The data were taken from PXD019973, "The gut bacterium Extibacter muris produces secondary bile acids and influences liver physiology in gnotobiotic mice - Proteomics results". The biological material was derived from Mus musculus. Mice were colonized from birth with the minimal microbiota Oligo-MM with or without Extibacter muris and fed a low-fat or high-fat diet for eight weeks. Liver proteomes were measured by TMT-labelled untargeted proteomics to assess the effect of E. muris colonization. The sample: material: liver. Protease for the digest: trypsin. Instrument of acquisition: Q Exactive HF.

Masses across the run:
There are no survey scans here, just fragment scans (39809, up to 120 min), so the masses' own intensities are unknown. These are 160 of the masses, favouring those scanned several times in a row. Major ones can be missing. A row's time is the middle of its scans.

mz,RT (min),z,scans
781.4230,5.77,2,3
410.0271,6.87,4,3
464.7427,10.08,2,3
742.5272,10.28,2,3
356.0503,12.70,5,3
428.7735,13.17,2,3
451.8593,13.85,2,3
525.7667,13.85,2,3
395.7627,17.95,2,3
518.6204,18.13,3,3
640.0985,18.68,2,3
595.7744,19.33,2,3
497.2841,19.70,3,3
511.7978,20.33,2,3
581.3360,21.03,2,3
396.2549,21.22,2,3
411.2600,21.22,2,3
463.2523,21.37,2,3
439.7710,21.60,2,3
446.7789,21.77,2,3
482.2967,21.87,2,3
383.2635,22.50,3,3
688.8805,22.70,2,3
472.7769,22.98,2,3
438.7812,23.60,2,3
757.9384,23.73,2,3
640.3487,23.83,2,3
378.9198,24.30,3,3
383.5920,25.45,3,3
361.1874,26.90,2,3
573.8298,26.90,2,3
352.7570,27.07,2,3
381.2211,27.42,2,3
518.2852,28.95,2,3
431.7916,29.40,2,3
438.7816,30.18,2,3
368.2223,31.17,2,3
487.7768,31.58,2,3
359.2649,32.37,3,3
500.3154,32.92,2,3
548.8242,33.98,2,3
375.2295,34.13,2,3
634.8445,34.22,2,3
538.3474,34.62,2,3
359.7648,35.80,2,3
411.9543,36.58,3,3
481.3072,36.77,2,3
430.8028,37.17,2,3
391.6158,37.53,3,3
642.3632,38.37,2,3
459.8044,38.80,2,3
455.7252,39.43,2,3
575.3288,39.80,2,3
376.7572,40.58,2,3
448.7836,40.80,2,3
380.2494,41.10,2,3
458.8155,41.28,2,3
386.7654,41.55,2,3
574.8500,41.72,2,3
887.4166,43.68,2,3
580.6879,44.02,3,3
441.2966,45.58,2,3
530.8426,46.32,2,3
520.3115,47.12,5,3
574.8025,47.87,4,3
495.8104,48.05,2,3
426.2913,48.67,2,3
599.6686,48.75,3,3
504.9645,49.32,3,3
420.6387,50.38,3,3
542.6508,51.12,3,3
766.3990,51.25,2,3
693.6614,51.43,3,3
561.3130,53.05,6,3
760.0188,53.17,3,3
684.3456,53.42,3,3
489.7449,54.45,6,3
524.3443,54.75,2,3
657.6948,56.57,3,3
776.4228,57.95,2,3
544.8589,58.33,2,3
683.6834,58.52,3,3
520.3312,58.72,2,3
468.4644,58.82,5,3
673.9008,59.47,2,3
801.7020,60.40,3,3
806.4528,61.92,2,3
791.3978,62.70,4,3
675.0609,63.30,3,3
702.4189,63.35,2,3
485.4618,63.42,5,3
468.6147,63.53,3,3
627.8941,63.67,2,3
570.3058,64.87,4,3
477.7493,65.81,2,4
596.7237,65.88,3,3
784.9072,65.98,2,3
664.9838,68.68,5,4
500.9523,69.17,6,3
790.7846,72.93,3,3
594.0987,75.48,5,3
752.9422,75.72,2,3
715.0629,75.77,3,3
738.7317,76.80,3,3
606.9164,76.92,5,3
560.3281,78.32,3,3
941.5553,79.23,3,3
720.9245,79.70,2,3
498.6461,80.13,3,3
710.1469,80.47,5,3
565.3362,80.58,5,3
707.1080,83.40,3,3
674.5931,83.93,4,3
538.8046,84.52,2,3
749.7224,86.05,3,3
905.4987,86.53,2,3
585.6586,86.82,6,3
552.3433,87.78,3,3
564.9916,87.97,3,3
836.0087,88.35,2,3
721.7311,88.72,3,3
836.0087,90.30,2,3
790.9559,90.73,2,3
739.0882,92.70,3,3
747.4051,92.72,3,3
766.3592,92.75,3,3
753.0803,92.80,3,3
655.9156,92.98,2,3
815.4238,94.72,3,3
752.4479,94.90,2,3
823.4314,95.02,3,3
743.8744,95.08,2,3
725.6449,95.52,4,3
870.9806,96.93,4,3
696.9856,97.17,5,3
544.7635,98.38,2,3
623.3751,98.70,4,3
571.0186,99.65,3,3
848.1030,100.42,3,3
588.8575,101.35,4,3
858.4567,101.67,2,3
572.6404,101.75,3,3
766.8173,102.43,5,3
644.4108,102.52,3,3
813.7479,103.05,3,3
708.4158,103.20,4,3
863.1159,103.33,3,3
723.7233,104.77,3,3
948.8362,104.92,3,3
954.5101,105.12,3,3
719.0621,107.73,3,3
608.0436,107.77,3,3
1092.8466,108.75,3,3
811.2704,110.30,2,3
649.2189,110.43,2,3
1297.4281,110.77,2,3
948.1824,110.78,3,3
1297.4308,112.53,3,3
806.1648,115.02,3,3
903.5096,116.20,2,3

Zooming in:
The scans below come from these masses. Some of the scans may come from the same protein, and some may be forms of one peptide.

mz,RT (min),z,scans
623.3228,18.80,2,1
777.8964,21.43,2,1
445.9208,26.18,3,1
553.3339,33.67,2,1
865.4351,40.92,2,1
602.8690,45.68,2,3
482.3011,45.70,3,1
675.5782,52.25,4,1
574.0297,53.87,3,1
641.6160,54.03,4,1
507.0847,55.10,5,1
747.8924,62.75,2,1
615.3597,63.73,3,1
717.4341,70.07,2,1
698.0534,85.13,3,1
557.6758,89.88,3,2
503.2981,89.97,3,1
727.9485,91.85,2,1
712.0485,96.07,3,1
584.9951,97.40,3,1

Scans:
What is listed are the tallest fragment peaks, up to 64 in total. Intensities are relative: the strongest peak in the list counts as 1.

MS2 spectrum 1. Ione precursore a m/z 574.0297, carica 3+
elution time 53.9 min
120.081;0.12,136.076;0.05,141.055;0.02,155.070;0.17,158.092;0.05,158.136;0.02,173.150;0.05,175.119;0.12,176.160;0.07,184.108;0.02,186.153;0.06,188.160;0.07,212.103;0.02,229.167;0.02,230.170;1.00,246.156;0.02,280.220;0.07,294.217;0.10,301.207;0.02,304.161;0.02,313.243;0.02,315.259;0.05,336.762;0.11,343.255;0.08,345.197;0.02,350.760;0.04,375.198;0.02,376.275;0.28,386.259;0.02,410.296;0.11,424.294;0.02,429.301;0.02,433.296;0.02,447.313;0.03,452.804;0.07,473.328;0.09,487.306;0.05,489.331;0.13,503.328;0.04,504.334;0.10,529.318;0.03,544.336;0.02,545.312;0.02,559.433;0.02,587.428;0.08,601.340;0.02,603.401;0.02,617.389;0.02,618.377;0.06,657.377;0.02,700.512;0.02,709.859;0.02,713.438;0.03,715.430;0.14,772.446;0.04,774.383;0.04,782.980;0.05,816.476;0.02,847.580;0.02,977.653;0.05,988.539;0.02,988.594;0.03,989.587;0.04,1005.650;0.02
Peak identities: y1 at 376.275, y2 at 504.334, y3 at 618.377, y4 at 715.430, y5 at 816.476, b1 at 587.428, b1^2+ at 294.217, b2 at 700.512, b2^2+ at 350.760, b3 at 847.580, b3^2+ at 424.294, b4^2+ at 452.804, b5 at 1005.650, b5^2+ at 503.328, y2-NH3 at 487.306, a1 at 559.433, a5 at 977.653, imm. F at 120.081, tag ion at 230.170
Sequence: (+229.16)-K(+229.16)LFGTPNQK(+229.16) - 0.99
Protein: Epidermal growth factor receptor (Egfr, Q01279)

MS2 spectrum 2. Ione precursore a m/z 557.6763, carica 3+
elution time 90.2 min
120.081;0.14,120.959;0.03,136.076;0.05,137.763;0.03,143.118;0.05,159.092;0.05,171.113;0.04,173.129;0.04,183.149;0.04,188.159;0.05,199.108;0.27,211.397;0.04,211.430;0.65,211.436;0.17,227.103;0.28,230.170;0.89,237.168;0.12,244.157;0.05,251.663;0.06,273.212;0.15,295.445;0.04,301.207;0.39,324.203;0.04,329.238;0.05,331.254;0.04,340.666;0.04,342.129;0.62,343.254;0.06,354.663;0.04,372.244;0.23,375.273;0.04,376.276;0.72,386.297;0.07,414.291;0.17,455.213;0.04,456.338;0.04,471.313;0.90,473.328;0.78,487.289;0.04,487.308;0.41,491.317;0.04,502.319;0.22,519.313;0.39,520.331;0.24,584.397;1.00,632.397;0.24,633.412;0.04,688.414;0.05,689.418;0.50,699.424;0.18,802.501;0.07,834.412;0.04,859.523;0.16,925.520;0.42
Peak identities: y1 at 376.276, y2 at 473.328, y2^2+ at 237.168, y4 at 699.424, b1 at 301.207, b2 at 372.244, b3 at 519.313, b4 at 632.397, b5 at 689.418, b6 at 802.501, b7 at 859.523, a1 at 273.212, a3 at 491.317, imm. F at 120.081, tag ion at 230.170
Sequence: (+229.16)-AAFIGIGLPEPK(+229.16) - 0.90
Protein: Dihydropyrimidine dehydrogenase [NADP(+)] (Dpyd, Q8CHR6)

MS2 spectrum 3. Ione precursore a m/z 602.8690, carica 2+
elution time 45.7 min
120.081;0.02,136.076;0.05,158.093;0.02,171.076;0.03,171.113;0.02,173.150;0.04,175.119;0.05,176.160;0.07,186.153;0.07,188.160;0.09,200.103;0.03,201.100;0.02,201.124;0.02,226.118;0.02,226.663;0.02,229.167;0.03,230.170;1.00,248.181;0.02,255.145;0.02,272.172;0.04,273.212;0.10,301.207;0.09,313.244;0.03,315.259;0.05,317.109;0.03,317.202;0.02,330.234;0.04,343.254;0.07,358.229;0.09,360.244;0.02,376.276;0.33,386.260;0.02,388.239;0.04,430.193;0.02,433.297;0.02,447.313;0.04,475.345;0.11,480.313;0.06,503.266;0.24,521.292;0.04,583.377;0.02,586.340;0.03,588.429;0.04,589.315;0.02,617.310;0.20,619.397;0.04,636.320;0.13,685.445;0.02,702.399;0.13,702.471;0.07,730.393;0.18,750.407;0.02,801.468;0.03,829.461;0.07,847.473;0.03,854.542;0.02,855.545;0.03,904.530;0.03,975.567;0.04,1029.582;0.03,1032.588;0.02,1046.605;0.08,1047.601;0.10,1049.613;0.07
Peak identities: y1 at 376.276, y2 at 475.345, y3 at 588.429, y4 at 702.471, y6 at 904.530, b1 at 301.207, b2 at 388.239, b3 at 503.266, b4 at 617.310, b5 at 730.393, b6 at 829.461, y4-NH3 at 685.445, a1 at 273.212, a2 at 360.244, a4 at 589.315, a5 at 702.399, a6 at 801.468, int(SDN) at 317.109, int(SDNL) at 430.193, tag ion at 230.170
Sequence: (+229.16)-ASDNLVK(+229.16) - 0.99
Protein: Talin-1 (Tln1, P26039)

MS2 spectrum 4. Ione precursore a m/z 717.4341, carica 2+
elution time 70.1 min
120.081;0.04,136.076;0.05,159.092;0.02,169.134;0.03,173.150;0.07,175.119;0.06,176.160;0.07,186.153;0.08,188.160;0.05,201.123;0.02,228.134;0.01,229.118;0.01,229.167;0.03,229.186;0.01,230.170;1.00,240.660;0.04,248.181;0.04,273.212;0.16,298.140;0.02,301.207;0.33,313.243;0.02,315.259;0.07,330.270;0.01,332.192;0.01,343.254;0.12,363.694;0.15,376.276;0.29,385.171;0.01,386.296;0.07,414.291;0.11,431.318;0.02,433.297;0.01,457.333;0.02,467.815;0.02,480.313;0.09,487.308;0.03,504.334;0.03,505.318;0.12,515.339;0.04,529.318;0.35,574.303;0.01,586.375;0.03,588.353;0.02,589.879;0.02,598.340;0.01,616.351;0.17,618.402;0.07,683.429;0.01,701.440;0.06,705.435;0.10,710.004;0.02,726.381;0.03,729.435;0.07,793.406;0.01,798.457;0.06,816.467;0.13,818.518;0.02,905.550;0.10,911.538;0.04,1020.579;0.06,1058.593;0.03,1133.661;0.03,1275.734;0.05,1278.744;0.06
Peak identities: y1 at 376.276, y2 at 505.318, y3 at 618.402, y4 at 705.435, y5 at 818.518, y6 at 905.550, y7 at 1020.579, y8 at 1133.661, b1 at 301.207, b2 at 414.291, b3 at 529.318, b4 at 616.351, b5 at 729.435, b6 at 816.467, b8 at 1058.593, y2-H2O at 487.308, b4-H2O at 598.340, b6-H2O at 798.457, b7-H2O at 911.538, a1 at 273.212, a2 at 386.296, a4 at 588.353, a5 at 701.440, int(SL) at 201.123, int(ID) at 229.118, tag ion at 230.170
Sequence: (+229.16)-AIDSLSIEK(+229.16) - 0.99
Protein: Sarcosine dehydrogenase, mitochondrial (Sardh, Q99LB7)

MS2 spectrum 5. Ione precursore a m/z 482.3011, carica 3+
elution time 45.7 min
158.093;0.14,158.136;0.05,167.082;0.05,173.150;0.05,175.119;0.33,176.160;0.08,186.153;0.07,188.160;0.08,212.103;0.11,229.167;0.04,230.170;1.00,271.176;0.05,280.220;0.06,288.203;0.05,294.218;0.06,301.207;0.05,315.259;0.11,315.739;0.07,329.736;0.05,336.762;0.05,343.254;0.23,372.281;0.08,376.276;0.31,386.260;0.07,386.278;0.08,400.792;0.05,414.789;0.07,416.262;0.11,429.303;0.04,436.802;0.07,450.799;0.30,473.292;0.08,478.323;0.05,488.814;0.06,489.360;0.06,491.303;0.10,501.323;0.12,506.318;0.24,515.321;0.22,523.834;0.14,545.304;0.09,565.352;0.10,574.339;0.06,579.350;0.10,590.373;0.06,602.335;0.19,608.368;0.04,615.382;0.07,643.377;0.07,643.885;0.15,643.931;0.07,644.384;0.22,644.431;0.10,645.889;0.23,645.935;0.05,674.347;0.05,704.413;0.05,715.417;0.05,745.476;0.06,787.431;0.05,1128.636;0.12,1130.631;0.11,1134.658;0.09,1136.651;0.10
Peak identities: y1 at 175.119, y2 at 288.203, y3 at 416.262, y4 at 545.304, y5 at 674.347, y6 at 787.431, b1 at 301.207, b2^2+ at 329.736, b3^2+ at 386.278, b4^2+ at 450.799, b5^2+ at 515.321, b6^2+ at 579.350, y1-NH3 at 158.093, y2-NH3 at 271.176, b5-H2O^2+ at 506.318, tag ion at 230.170
Sequence: (+229.16)-AK(+229.16)LEEQLR - 0.90
Protein: GrpE protein homolog 1, mitochondrial (Grpel1, Q99LP6)

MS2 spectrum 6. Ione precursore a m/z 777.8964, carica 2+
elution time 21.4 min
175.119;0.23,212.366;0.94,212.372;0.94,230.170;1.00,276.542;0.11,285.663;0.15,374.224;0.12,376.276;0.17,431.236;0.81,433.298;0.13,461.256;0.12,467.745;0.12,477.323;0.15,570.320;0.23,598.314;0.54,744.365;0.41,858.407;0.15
Peak identities: y1 at 175.119, y4 at 431.236, y7 at 744.365, y8 at 858.407, b2 at 374.224, b3 at 461.256, b4 at 598.314, a4 at 570.320, tag ion at 230.170
Sequence: (+229.16)-GSSHVNPTDANAR - 0.99
Protein: Polymeric immunoglobulin receptor (Pigr, O70570)

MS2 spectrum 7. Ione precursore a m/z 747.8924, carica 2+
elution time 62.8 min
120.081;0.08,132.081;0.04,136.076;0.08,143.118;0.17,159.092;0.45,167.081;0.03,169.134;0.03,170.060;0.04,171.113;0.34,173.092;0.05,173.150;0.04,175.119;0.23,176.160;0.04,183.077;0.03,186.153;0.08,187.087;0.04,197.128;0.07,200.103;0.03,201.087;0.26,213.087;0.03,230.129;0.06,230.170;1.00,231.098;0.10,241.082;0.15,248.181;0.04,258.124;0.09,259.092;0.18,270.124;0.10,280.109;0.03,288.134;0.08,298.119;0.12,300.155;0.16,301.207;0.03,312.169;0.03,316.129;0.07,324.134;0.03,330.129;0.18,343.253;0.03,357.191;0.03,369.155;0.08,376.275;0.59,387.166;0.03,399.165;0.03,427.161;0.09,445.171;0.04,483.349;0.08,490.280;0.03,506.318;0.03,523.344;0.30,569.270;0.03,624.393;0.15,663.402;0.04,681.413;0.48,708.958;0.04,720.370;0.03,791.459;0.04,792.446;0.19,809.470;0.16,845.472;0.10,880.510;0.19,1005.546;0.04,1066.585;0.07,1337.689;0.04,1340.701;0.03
Peak identities: y1 at 376.275, y2 at 523.344, y3 at 624.393, y4 at 681.413, y5 at 809.470, y6 at 880.510, y7 at 1066.585, b2 at 171.113, b3 at 300.155, y2-NH3 at 506.318, y4-H2O at 663.402, y5-H2O at 791.459, y5-NH3 at 792.446, a2 at 143.118, int(AE-CO) at 173.092, int(AE-H2O) at 183.077, int(AQ) at 200.103, int(AE) at 201.087, int(WA-CO) at 230.129, int(EE-CO) at 231.098, int(EE-H2O) at 241.082, int(WA) at 258.124, int(EE) at 259.092, int(EW-CO) at 288.134, int(EW-H2O) at 298.119, int(EW) at 316.129, int(AEE) at 330.129, int(EWA-H2O) at 369.155, int(EWA) at 387.166, int(EEW-H2O) at 427.161, int(EEW) at 445.171, imm. F at 120.081, imm. W at 159.092, tag ion at 230.170
Sequence: VAEEWAQGTFK(+229.16) - 0.99
Protein: Argininosuccinate lyase (Asl, Q91YI0)

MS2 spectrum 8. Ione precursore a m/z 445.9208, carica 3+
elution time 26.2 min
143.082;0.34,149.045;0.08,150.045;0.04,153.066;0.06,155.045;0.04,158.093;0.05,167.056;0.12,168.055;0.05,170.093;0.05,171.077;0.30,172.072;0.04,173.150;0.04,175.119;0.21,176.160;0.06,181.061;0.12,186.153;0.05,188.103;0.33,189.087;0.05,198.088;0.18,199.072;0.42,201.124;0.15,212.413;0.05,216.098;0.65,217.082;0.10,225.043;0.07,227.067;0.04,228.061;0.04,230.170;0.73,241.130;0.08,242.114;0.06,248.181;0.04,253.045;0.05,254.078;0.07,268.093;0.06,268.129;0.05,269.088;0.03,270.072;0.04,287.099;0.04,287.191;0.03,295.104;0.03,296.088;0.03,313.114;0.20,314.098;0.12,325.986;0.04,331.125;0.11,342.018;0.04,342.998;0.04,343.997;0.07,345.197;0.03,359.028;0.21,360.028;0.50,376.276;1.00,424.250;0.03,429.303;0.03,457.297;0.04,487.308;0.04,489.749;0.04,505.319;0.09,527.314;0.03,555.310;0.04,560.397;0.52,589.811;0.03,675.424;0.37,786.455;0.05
Peak identities: y1 at 376.276, y2 at 505.319, b1 at 287.191, y2-H2O at 487.308, b3-NH3 at 555.310, tag ion at 230.170
Sequence: (+229.16)-GREC(+57.02)VEK(+229.16) - 0.85
Protein: Epidermal growth factor receptor (Egfr, Q01279)

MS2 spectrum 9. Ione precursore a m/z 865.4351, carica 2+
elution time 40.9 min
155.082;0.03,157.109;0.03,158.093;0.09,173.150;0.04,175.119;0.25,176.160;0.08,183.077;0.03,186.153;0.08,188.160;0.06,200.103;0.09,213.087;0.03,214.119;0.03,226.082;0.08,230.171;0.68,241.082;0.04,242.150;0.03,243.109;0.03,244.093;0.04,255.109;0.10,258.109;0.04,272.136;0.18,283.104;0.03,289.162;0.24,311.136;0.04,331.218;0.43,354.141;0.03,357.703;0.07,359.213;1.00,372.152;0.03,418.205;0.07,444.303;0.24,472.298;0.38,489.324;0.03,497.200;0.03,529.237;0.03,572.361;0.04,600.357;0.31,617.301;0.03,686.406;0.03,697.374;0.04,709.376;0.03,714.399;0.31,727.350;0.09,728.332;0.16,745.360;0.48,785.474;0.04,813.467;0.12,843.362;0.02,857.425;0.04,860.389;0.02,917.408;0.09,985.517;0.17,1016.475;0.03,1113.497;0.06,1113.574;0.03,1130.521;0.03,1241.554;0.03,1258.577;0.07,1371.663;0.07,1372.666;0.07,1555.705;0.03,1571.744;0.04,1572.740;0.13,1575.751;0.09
Peak identities: y1 at 175.119, y2 at 289.162, y3 at 418.205, y5 at 617.301, y6 at 745.360, y7 at 860.389, y8 at 917.408, y9 at 1016.475, y10 at 1130.521, y11 at 1258.577, y12 at 1371.663, b1 at 359.213, b2 at 472.298, b3 at 600.357, b4 at 714.399, b5 at 813.467, b7 at 985.517, b8 at 1113.574, y1-H2O at 157.109, y1-NH3 at 158.093, y2-NH3 at 272.136, y4-NH3 at 529.237, y6-H2O at 727.350, y6-NH3 at 728.332, y7-NH3 at 843.362, y10-NH3 at 1113.497, y11-NH3 at 1241.554, b4-NH3 at 697.374, a1 at 331.218, a2 at 444.303, a3 at 572.361, a4 at 686.406, a5 at 785.474, int(QA) at 200.103, int(NV) at 214.119, int(IQ) at 242.150, int(QN) at 243.109, int(DQ) at 244.093, int(QE) at 258.109, int(QEN-H2O) at 354.141, int(QEN) at 372.152, tag ion at 230.171, y12 iso1 at 1372.666
Sequence: (+229.16)-EIQNVGDQAQENR - 0.99
Protein: Polymeric immunoglobulin receptor (Pigr, O70570)

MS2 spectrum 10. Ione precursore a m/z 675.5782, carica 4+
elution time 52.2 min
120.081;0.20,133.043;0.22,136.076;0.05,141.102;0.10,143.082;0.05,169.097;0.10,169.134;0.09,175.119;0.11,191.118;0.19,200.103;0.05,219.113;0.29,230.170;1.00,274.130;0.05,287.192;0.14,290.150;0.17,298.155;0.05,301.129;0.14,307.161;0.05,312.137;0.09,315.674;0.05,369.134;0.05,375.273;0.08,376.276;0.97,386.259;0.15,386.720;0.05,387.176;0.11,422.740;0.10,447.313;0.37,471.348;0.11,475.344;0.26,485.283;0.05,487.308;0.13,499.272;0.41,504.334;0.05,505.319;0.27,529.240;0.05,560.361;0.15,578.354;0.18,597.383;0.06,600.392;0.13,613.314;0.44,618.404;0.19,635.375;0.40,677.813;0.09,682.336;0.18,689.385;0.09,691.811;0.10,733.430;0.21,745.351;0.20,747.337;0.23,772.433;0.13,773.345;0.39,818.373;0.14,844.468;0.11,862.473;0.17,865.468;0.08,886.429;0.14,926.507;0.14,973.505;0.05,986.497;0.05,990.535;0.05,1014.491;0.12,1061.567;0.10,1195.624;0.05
Peak identities: y1 at 376.276, y2 at 475.344, y3 at 635.375, y4 at 772.433, y4^2+ at 386.720, y6 at 926.507, b1 at 287.192, b3 at 499.272, b4 at 613.314, b5 at 773.345, b6 at 886.429, b7 at 1014.491, b10^2+ at 691.811, a5 at 745.351, a7 at 986.497, int(C(+57.02)AH) at 369.134, int(HYID) at 529.240, imm. C(cam) at 133.043, imm. Y at 136.076, tag ion at 230.170
Sequence: (+229.16)-GPDNC(+57.02)IQC(+57.02)AHYIDGPHC(+57.02)VK(+229.16) - 0.99
Protein: Epidermal growth factor receptor (Egfr, Q01279)

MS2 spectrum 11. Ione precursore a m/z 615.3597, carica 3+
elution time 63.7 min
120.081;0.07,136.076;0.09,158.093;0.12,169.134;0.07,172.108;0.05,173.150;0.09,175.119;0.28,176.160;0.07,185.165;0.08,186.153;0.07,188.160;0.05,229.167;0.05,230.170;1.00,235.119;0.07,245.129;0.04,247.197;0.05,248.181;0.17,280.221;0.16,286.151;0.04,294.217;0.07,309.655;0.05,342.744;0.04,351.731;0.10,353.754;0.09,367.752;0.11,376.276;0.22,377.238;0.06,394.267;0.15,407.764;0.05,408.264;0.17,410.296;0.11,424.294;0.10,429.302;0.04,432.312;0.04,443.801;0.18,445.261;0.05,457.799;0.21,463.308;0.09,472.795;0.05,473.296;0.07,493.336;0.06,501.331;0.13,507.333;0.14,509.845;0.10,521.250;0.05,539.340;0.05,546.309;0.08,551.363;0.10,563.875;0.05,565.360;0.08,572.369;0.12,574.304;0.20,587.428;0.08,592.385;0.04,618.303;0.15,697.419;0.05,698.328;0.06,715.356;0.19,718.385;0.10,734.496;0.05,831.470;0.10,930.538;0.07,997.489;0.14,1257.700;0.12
Peak identities: y1 at 175.119, y5 at 521.250, y6 at 618.303, y6^2+ at 309.655, y7 at 715.356, y10 at 997.489, b1 at 377.238, b2 at 734.496, b2^2+ at 367.752, b3^2+ at 424.294, b5^2+ at 501.331, b6^2+ at 565.360, y1-NH3 at 158.093, y7-NH3 at 698.328, imm. F at 120.081, tag ion at 230.170
Sequence: (+229.16)-FK(+229.16)LPGQPPASMGR - 0.99
Protein: Rab GDP dissociation inhibitor beta (Gdi2, Q61598)
Likely interfering peptide: (+229.16)-K(+229.16)PMVVLGSSALQR, 3+, precursor 615.38. Ions: y7 at 718.385, y8 at 831.470, y9 at 930.538, y12 at 1257.700

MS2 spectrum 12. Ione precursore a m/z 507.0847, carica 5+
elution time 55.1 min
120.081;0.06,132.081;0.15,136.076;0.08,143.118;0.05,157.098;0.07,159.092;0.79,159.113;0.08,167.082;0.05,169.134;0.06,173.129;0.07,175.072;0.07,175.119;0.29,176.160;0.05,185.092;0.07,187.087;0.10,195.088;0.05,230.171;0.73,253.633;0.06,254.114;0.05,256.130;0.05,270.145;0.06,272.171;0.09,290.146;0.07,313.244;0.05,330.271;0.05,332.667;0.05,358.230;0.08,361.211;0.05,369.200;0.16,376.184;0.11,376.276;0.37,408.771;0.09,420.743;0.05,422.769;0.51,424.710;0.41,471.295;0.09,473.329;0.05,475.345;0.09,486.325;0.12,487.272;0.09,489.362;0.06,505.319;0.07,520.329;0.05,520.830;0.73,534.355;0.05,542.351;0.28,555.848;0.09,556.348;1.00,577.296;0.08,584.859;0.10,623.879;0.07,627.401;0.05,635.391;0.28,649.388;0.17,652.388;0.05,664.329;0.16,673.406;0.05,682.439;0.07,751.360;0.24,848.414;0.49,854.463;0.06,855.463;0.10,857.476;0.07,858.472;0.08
Peak identities: y1 at 175.119, y3 at 369.200, y4^2+ at 253.633, y5 at 577.296, y6 at 664.329, y6^2+ at 332.667, y7 at 751.360, y7^2+ at 376.184, y8 at 848.414, y8^2+ at 424.710, b1 at 358.230, b2 at 487.272, b3^2+ at 422.769, b4^2+ at 471.295, b5^2+ at 520.830, b6^2+ at 556.348, b7^2+ at 649.388, int(PS-CO) at 157.098, int(PS-H2O) at 167.082, int(SS) at 175.072, int(PS) at 185.092, int(HG) at 195.088, imm. W at 159.092, tag ion at 230.171
Sequence: (+229.16)-QEK(+229.16)PVAWLSSVPSSAHGHR - 0.99
Protein: CD1d1 antigen (Cd1d1, A0A0R4J090)

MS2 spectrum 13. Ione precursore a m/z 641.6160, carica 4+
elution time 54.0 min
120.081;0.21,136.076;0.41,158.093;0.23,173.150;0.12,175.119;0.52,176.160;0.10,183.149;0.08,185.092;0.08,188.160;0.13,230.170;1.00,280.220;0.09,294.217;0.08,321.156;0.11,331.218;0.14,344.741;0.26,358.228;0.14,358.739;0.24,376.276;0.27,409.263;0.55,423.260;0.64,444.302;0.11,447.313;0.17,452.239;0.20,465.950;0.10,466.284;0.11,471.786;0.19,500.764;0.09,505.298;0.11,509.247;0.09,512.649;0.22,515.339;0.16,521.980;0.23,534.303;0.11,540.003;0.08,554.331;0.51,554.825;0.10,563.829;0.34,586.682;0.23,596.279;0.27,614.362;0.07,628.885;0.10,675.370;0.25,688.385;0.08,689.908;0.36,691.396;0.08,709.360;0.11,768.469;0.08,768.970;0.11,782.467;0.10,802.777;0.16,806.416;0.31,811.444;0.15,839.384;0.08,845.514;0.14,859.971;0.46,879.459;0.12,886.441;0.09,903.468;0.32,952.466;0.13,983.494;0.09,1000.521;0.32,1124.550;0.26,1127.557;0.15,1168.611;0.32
Peak identities: y1 at 175.119, y5 at 509.247, y6 at 596.279, y7 at 709.360, y8 at 806.416, y9 at 903.468, y9^2+ at 452.239, y10 at 1000.521, y10^2+ at 500.764, y12 at 1168.611, y16^2+ at 811.444, y17^2+ at 859.971, b1^2+ at 294.217, b2^2+ at 358.739, b3 at 845.514, b3^2+ at 423.260, b4^2+ at 471.786, b6^2+ at 563.829, b8^3+ at 465.950, b10^2+ at 782.467, b10^3+ at 521.980, b11^3+ at 554.331, b12^3+ at 586.682, y1-NH3 at 158.093, y2-NH3 at 321.156, y9-NH3 at 886.441, y10-NH3 at 983.494, b6-H2O^2+ at 554.825, b8-NH3^2+ at 689.908, int(PS) at 185.092, imm. Y at 136.076, tag ion at 230.170, b8^3+ iso1 at 466.284
Sequence: (+229.16)-K(+229.16)EEPPSLRPAPPPISGGGYR - 0.99
Protein: Fibrinogen beta chain (Fgb, Q8K0E8)

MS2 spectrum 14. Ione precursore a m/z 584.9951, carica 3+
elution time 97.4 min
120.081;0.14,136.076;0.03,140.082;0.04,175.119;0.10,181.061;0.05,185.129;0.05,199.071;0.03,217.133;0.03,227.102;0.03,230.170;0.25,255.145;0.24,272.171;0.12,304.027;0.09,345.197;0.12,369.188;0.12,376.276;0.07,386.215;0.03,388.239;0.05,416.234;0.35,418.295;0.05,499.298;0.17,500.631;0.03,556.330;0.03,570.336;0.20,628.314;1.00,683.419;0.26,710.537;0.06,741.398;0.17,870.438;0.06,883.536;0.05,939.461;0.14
Peak identities: y1 at 175.119, y2 at 272.171, y3 at 386.215, y4 at 499.298, y5 at 570.336, y6 at 683.419, y8 at 883.536, b1 at 345.197, b2 at 416.234, b4 at 628.314, b5 at 741.398, b6 at 870.438, y2-NH3 at 255.145, y3-NH3 at 369.188, b7-H2O at 939.461, a2 at 388.239, int(LA) at 185.129, tag ion at 230.170
Sequence: (+229.16)-DAPDIESILALNPR - 0.99
Protein: Dihydropyrimidine dehydrogenase [NADP(+)] (Dpyd, Q8CHR6)

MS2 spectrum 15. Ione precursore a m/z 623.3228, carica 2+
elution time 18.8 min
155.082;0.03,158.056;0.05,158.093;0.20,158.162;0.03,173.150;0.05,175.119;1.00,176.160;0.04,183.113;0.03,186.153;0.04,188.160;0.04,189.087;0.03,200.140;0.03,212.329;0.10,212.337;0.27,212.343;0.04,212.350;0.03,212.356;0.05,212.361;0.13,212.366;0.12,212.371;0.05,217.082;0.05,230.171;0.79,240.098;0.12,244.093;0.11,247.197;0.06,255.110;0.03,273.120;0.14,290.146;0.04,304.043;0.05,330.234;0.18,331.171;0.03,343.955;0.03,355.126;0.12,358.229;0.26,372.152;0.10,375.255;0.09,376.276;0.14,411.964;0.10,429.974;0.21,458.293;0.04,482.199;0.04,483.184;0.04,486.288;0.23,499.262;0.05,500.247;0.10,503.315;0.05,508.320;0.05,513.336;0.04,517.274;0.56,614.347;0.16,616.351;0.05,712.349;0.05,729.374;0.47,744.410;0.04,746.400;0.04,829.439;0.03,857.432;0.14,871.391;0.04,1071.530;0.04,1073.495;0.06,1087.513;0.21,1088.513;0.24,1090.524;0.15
Peak identities: y1 at 175.119, y2 at 290.146, y4 at 517.274, b1 at 358.229, b2 at 486.288, b3 at 614.347, b4 at 729.374, b5 at 857.432, b7 at 1071.530, y1-NH3 at 158.093, y2-NH3 at 273.120, y4-H2O at 499.262, y4-NH3 at 500.247, y7-NH3 at 871.391, b4-NH3 at 712.349, a1 at 330.234, a2 at 458.293, a5 at 829.439, int(QD) at 244.093, int(QQD) at 372.152, tag ion at 230.171
Sequence: (+229.16)-QQQDQVDR - 0.99
Protein: Non-POU domain-containing octamer-binding protein (Nono, Q99K48)

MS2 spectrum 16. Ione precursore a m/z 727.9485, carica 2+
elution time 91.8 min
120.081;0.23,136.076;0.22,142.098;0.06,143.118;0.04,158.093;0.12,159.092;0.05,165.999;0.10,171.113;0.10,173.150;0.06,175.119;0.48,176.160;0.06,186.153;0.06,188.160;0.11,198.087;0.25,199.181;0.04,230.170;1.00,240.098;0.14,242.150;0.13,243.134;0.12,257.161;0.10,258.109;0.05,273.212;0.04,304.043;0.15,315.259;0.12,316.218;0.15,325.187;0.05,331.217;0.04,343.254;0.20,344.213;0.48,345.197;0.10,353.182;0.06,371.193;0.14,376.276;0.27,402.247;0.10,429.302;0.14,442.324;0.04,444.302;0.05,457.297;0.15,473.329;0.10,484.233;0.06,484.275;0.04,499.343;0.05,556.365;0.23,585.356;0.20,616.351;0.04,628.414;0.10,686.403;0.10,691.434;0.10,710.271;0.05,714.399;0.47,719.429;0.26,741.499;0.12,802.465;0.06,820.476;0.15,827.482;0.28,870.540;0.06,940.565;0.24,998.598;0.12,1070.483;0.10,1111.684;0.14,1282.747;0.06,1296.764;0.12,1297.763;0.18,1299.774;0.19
Peak identities: y1 at 175.119, y4 at 402.247, y6 at 628.414, y7 at 741.499, y8 at 870.540, y9 at 998.598, y10 at 1111.684, b1 at 344.213, b2 at 457.297, b3 at 585.356, b4 at 714.399, b5 at 827.482, b6 at 940.565, y1-NH3 at 158.093, y2-NH3 at 257.161, a1 at 316.218, a2 at 429.302, a4 at 686.403, prec-NH3^2+ at 719.429, int(IGA) at 242.150, int(LQE-H2O) at 353.182, int(LQE) at 371.193, int(LQEI) at 484.275, tag ion at 230.170
Sequence: (+229.16)-NLQEILIGAVR - 0.99
Protein: Epidermal growth factor receptor (Egfr, Q01279)

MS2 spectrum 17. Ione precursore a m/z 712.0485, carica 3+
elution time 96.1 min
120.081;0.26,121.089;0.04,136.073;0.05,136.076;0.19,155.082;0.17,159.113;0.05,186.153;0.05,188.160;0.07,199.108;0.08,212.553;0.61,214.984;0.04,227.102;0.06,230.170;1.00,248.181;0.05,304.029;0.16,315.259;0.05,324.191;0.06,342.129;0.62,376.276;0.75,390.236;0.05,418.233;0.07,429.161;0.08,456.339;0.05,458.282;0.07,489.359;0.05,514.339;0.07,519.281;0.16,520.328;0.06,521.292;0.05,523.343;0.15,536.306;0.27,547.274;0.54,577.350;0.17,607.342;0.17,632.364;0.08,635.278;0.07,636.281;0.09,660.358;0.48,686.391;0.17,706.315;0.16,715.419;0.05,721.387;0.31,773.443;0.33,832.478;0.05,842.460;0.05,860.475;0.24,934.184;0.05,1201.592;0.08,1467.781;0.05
Peak identities: y1 at 376.276, y2 at 536.306, y3 at 607.342, y4 at 721.387, b2 at 418.233, b3 at 547.274, b4 at 660.358, b5 at 773.443, b6 at 860.475, b9 at 1201.592, b6-H2O at 842.460, a2 at 390.236, a3 at 519.281, a4 at 632.364, a6 at 832.478, int(PE-CO) at 199.108, int(PE) at 227.102, int(PED) at 342.129, int(SPED) at 429.161, tag ion at 230.170
Sequence: (+229.16)-GMELLSPEDLVNAC(+57.02)K(+229.16) - 0.99
Protein: Vacuolar protein-sorting-associated protein 36 (Vps36, Q91XD6)

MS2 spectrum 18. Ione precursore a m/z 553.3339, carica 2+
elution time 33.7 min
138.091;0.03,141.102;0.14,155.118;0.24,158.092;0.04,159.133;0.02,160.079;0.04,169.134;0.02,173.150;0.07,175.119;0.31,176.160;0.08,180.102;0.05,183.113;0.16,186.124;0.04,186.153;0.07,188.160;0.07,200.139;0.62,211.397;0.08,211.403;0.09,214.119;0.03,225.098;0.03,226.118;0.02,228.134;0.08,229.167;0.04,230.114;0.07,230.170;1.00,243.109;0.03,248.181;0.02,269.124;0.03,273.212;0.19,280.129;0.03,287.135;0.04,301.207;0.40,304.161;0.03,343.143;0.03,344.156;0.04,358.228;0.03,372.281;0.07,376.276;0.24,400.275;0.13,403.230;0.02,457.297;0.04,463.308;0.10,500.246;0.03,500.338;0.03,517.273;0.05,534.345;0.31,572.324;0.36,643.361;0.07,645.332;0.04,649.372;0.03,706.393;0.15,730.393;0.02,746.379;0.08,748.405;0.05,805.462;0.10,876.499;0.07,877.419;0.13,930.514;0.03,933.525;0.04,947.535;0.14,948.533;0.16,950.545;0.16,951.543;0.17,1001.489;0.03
Peak identities: y1 at 376.276, y2 at 463.308, y3 at 534.345, y4 at 649.372, y5 at 706.393, y6 at 805.462, y6^2+ at 403.230, b1 at 301.207, b2 at 400.275, b3 at 457.297, b4 at 572.324, b5 at 643.361, b6 at 730.393, a1 at 273.212, a2 at 372.281, tag ion at 230.170
Sequence: (+229.16)-AVGDASK(+229.16) - 0.99
Protein: Talin-1 (Tln1, P26039)

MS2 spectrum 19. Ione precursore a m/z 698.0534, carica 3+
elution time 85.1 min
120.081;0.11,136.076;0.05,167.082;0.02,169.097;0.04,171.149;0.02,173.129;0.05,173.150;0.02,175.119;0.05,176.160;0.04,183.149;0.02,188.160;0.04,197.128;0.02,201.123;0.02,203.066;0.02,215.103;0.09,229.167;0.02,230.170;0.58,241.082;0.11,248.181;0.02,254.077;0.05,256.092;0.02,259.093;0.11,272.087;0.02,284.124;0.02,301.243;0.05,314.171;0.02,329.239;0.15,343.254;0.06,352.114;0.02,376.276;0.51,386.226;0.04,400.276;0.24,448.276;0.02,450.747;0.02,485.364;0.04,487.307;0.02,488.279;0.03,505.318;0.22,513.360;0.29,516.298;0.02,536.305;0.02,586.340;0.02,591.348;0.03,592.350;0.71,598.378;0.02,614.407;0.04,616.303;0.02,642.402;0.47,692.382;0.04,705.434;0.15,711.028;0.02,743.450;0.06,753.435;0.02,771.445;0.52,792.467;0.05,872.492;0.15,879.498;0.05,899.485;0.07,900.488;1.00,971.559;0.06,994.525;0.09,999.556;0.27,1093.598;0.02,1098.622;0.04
Peak identities: y1 at 376.276, y2 at 505.318, y3 at 592.350, y4 at 705.434, y5 at 792.467, y6 at 879.498, y7 at 994.525, y8 at 1093.598, b1 at 329.239, b2 at 400.276, b3 at 513.360, b4 at 642.402, b5 at 771.445, b6 at 900.488, b7 at 999.556, b8 at 1098.622, y2-H2O at 487.307, b5-H2O at 753.435, a1 at 301.243, a3 at 485.364, a4 at 614.407, a5 at 743.450, a6 at 872.492, a7 at 971.559, prec-NH3^3+ at 692.382, int(SI-CO) at 173.129, int(SI) at 201.123, int(DS) at 203.066, int(VD) at 215.103, int(EE-H2O) at 241.082, int(EE) at 259.093, int(ALE) at 314.171, tag ion at 230.170
Sequence: (+229.16)-VALEEEVVDSSISEK(+229.16) - 0.99
Protein: Polymeric immunoglobulin receptor (Pigr, O70570)

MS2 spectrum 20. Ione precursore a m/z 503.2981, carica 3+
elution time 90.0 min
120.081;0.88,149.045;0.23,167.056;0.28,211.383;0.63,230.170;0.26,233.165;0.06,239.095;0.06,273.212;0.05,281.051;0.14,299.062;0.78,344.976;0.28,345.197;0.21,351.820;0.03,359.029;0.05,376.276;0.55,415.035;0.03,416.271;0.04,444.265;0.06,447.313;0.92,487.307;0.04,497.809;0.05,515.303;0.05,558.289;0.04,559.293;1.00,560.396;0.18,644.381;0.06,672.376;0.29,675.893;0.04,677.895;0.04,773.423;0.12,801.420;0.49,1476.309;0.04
Peak identities: y1 at 376.276, y2 at 447.313, y3 at 560.396, b1 at 345.197, b2 at 444.265, b3 at 559.293, b4 at 672.376, b5 at 801.420, a2 at 416.271, a4 at 644.381, a5 at 773.423, imm. F at 120.081, tag ion at 230.170
Sequence: (+229.16)-DVDLEFLAK(+229.16) - 0.99
Protein: Transitional endoplasmic reticulum ATPase (Vcp, Q01853)

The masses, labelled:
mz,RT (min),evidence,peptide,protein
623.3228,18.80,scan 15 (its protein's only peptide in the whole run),(+229.16)-QQQDQVDR,Nono (rests on one peptide)
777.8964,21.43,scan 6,(+229.16)-GSSHVNPTDANAR,Pigr
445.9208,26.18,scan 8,(+229.16)-GREC(+57.02)VEK(+229.16),Egfr
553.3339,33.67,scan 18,(+229.16)-AVGDASK(+229.16),Tln1
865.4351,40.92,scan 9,(+229.16)-EIQNVGDQAQENR,Pigr
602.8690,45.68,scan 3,(+229.16)-ASDNLVK(+229.16),Tln1
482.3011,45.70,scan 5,(+229.16)-AK(+229.16)LEEQLR,Grpel1
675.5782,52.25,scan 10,(+229.16)-GPDNC(+57.02)IQC(+57.02)AHYIDGPHC(+57.02)VK(+229.16),Egfr
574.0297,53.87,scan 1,(+229.16)-K(+229.16)LFGTPNQK(+229.16),Egfr
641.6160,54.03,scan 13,(+229.16)-K(+229.16)EEPPSLRPAPPPISGGGYR,Fgb
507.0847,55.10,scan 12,(+229.16)-QEK(+229.16)PVAWLSSVPSSAHGHR,Cd1d1
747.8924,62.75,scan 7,VAEEWAQGTFK(+229.16),Asl
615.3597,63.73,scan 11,(+229.16)-FK(+229.16)LPGQPPASMGR,Gdi2
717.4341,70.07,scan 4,(+229.16)-AIDSLSIEK(+229.16),Sardh
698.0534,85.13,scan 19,(+229.16)-VALEEEVVDSSISEK(+229.16),Pigr
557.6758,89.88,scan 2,(+229.16)-AAFIGIGLPEPK(+229.16),Dpyd
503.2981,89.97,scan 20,(+229.16)-DVDLEFLAK(+229.16),Vcp
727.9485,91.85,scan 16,(+229.16)-NLQEILIGAVR,Egfr
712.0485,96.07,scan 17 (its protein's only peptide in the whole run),(+229.16)-GMELLSPEDLVNAC(+57.02)K(+229.16),Vps36 (rests on one peptide)
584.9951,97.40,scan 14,(+229.16)-DAPDIESILALNPR,Dpyd

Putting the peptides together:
- Scans 1, 8, 10 and 16: 4 peptides of Epidermal growth factor receptor (Egfr, Q01279). These scans cover residues 139-149, 479-487, 532-538 and 575-593 of its 1210 residues.
- Scans 2 and 14: 2 peptides of Dihydropyrimidine dehydrogenase [NADP(+)] (Dpyd, Q8CHR6). These scans cover residues 8-21 and 278-289 of its 1025 residues.
- Scans 3 and 18: 2 peptides of Talin-1 (Tln1, P26039). These scans cover residues 1215-1221 and 2466-2472 of its 2541 residues.
- Scans 6, 9 and 19: 3 peptides of Polymeric immunoglobulin receptor (Pigr, O70570). These scans cover residues 570-582, 585-599 and 615-627 of its 771 residues.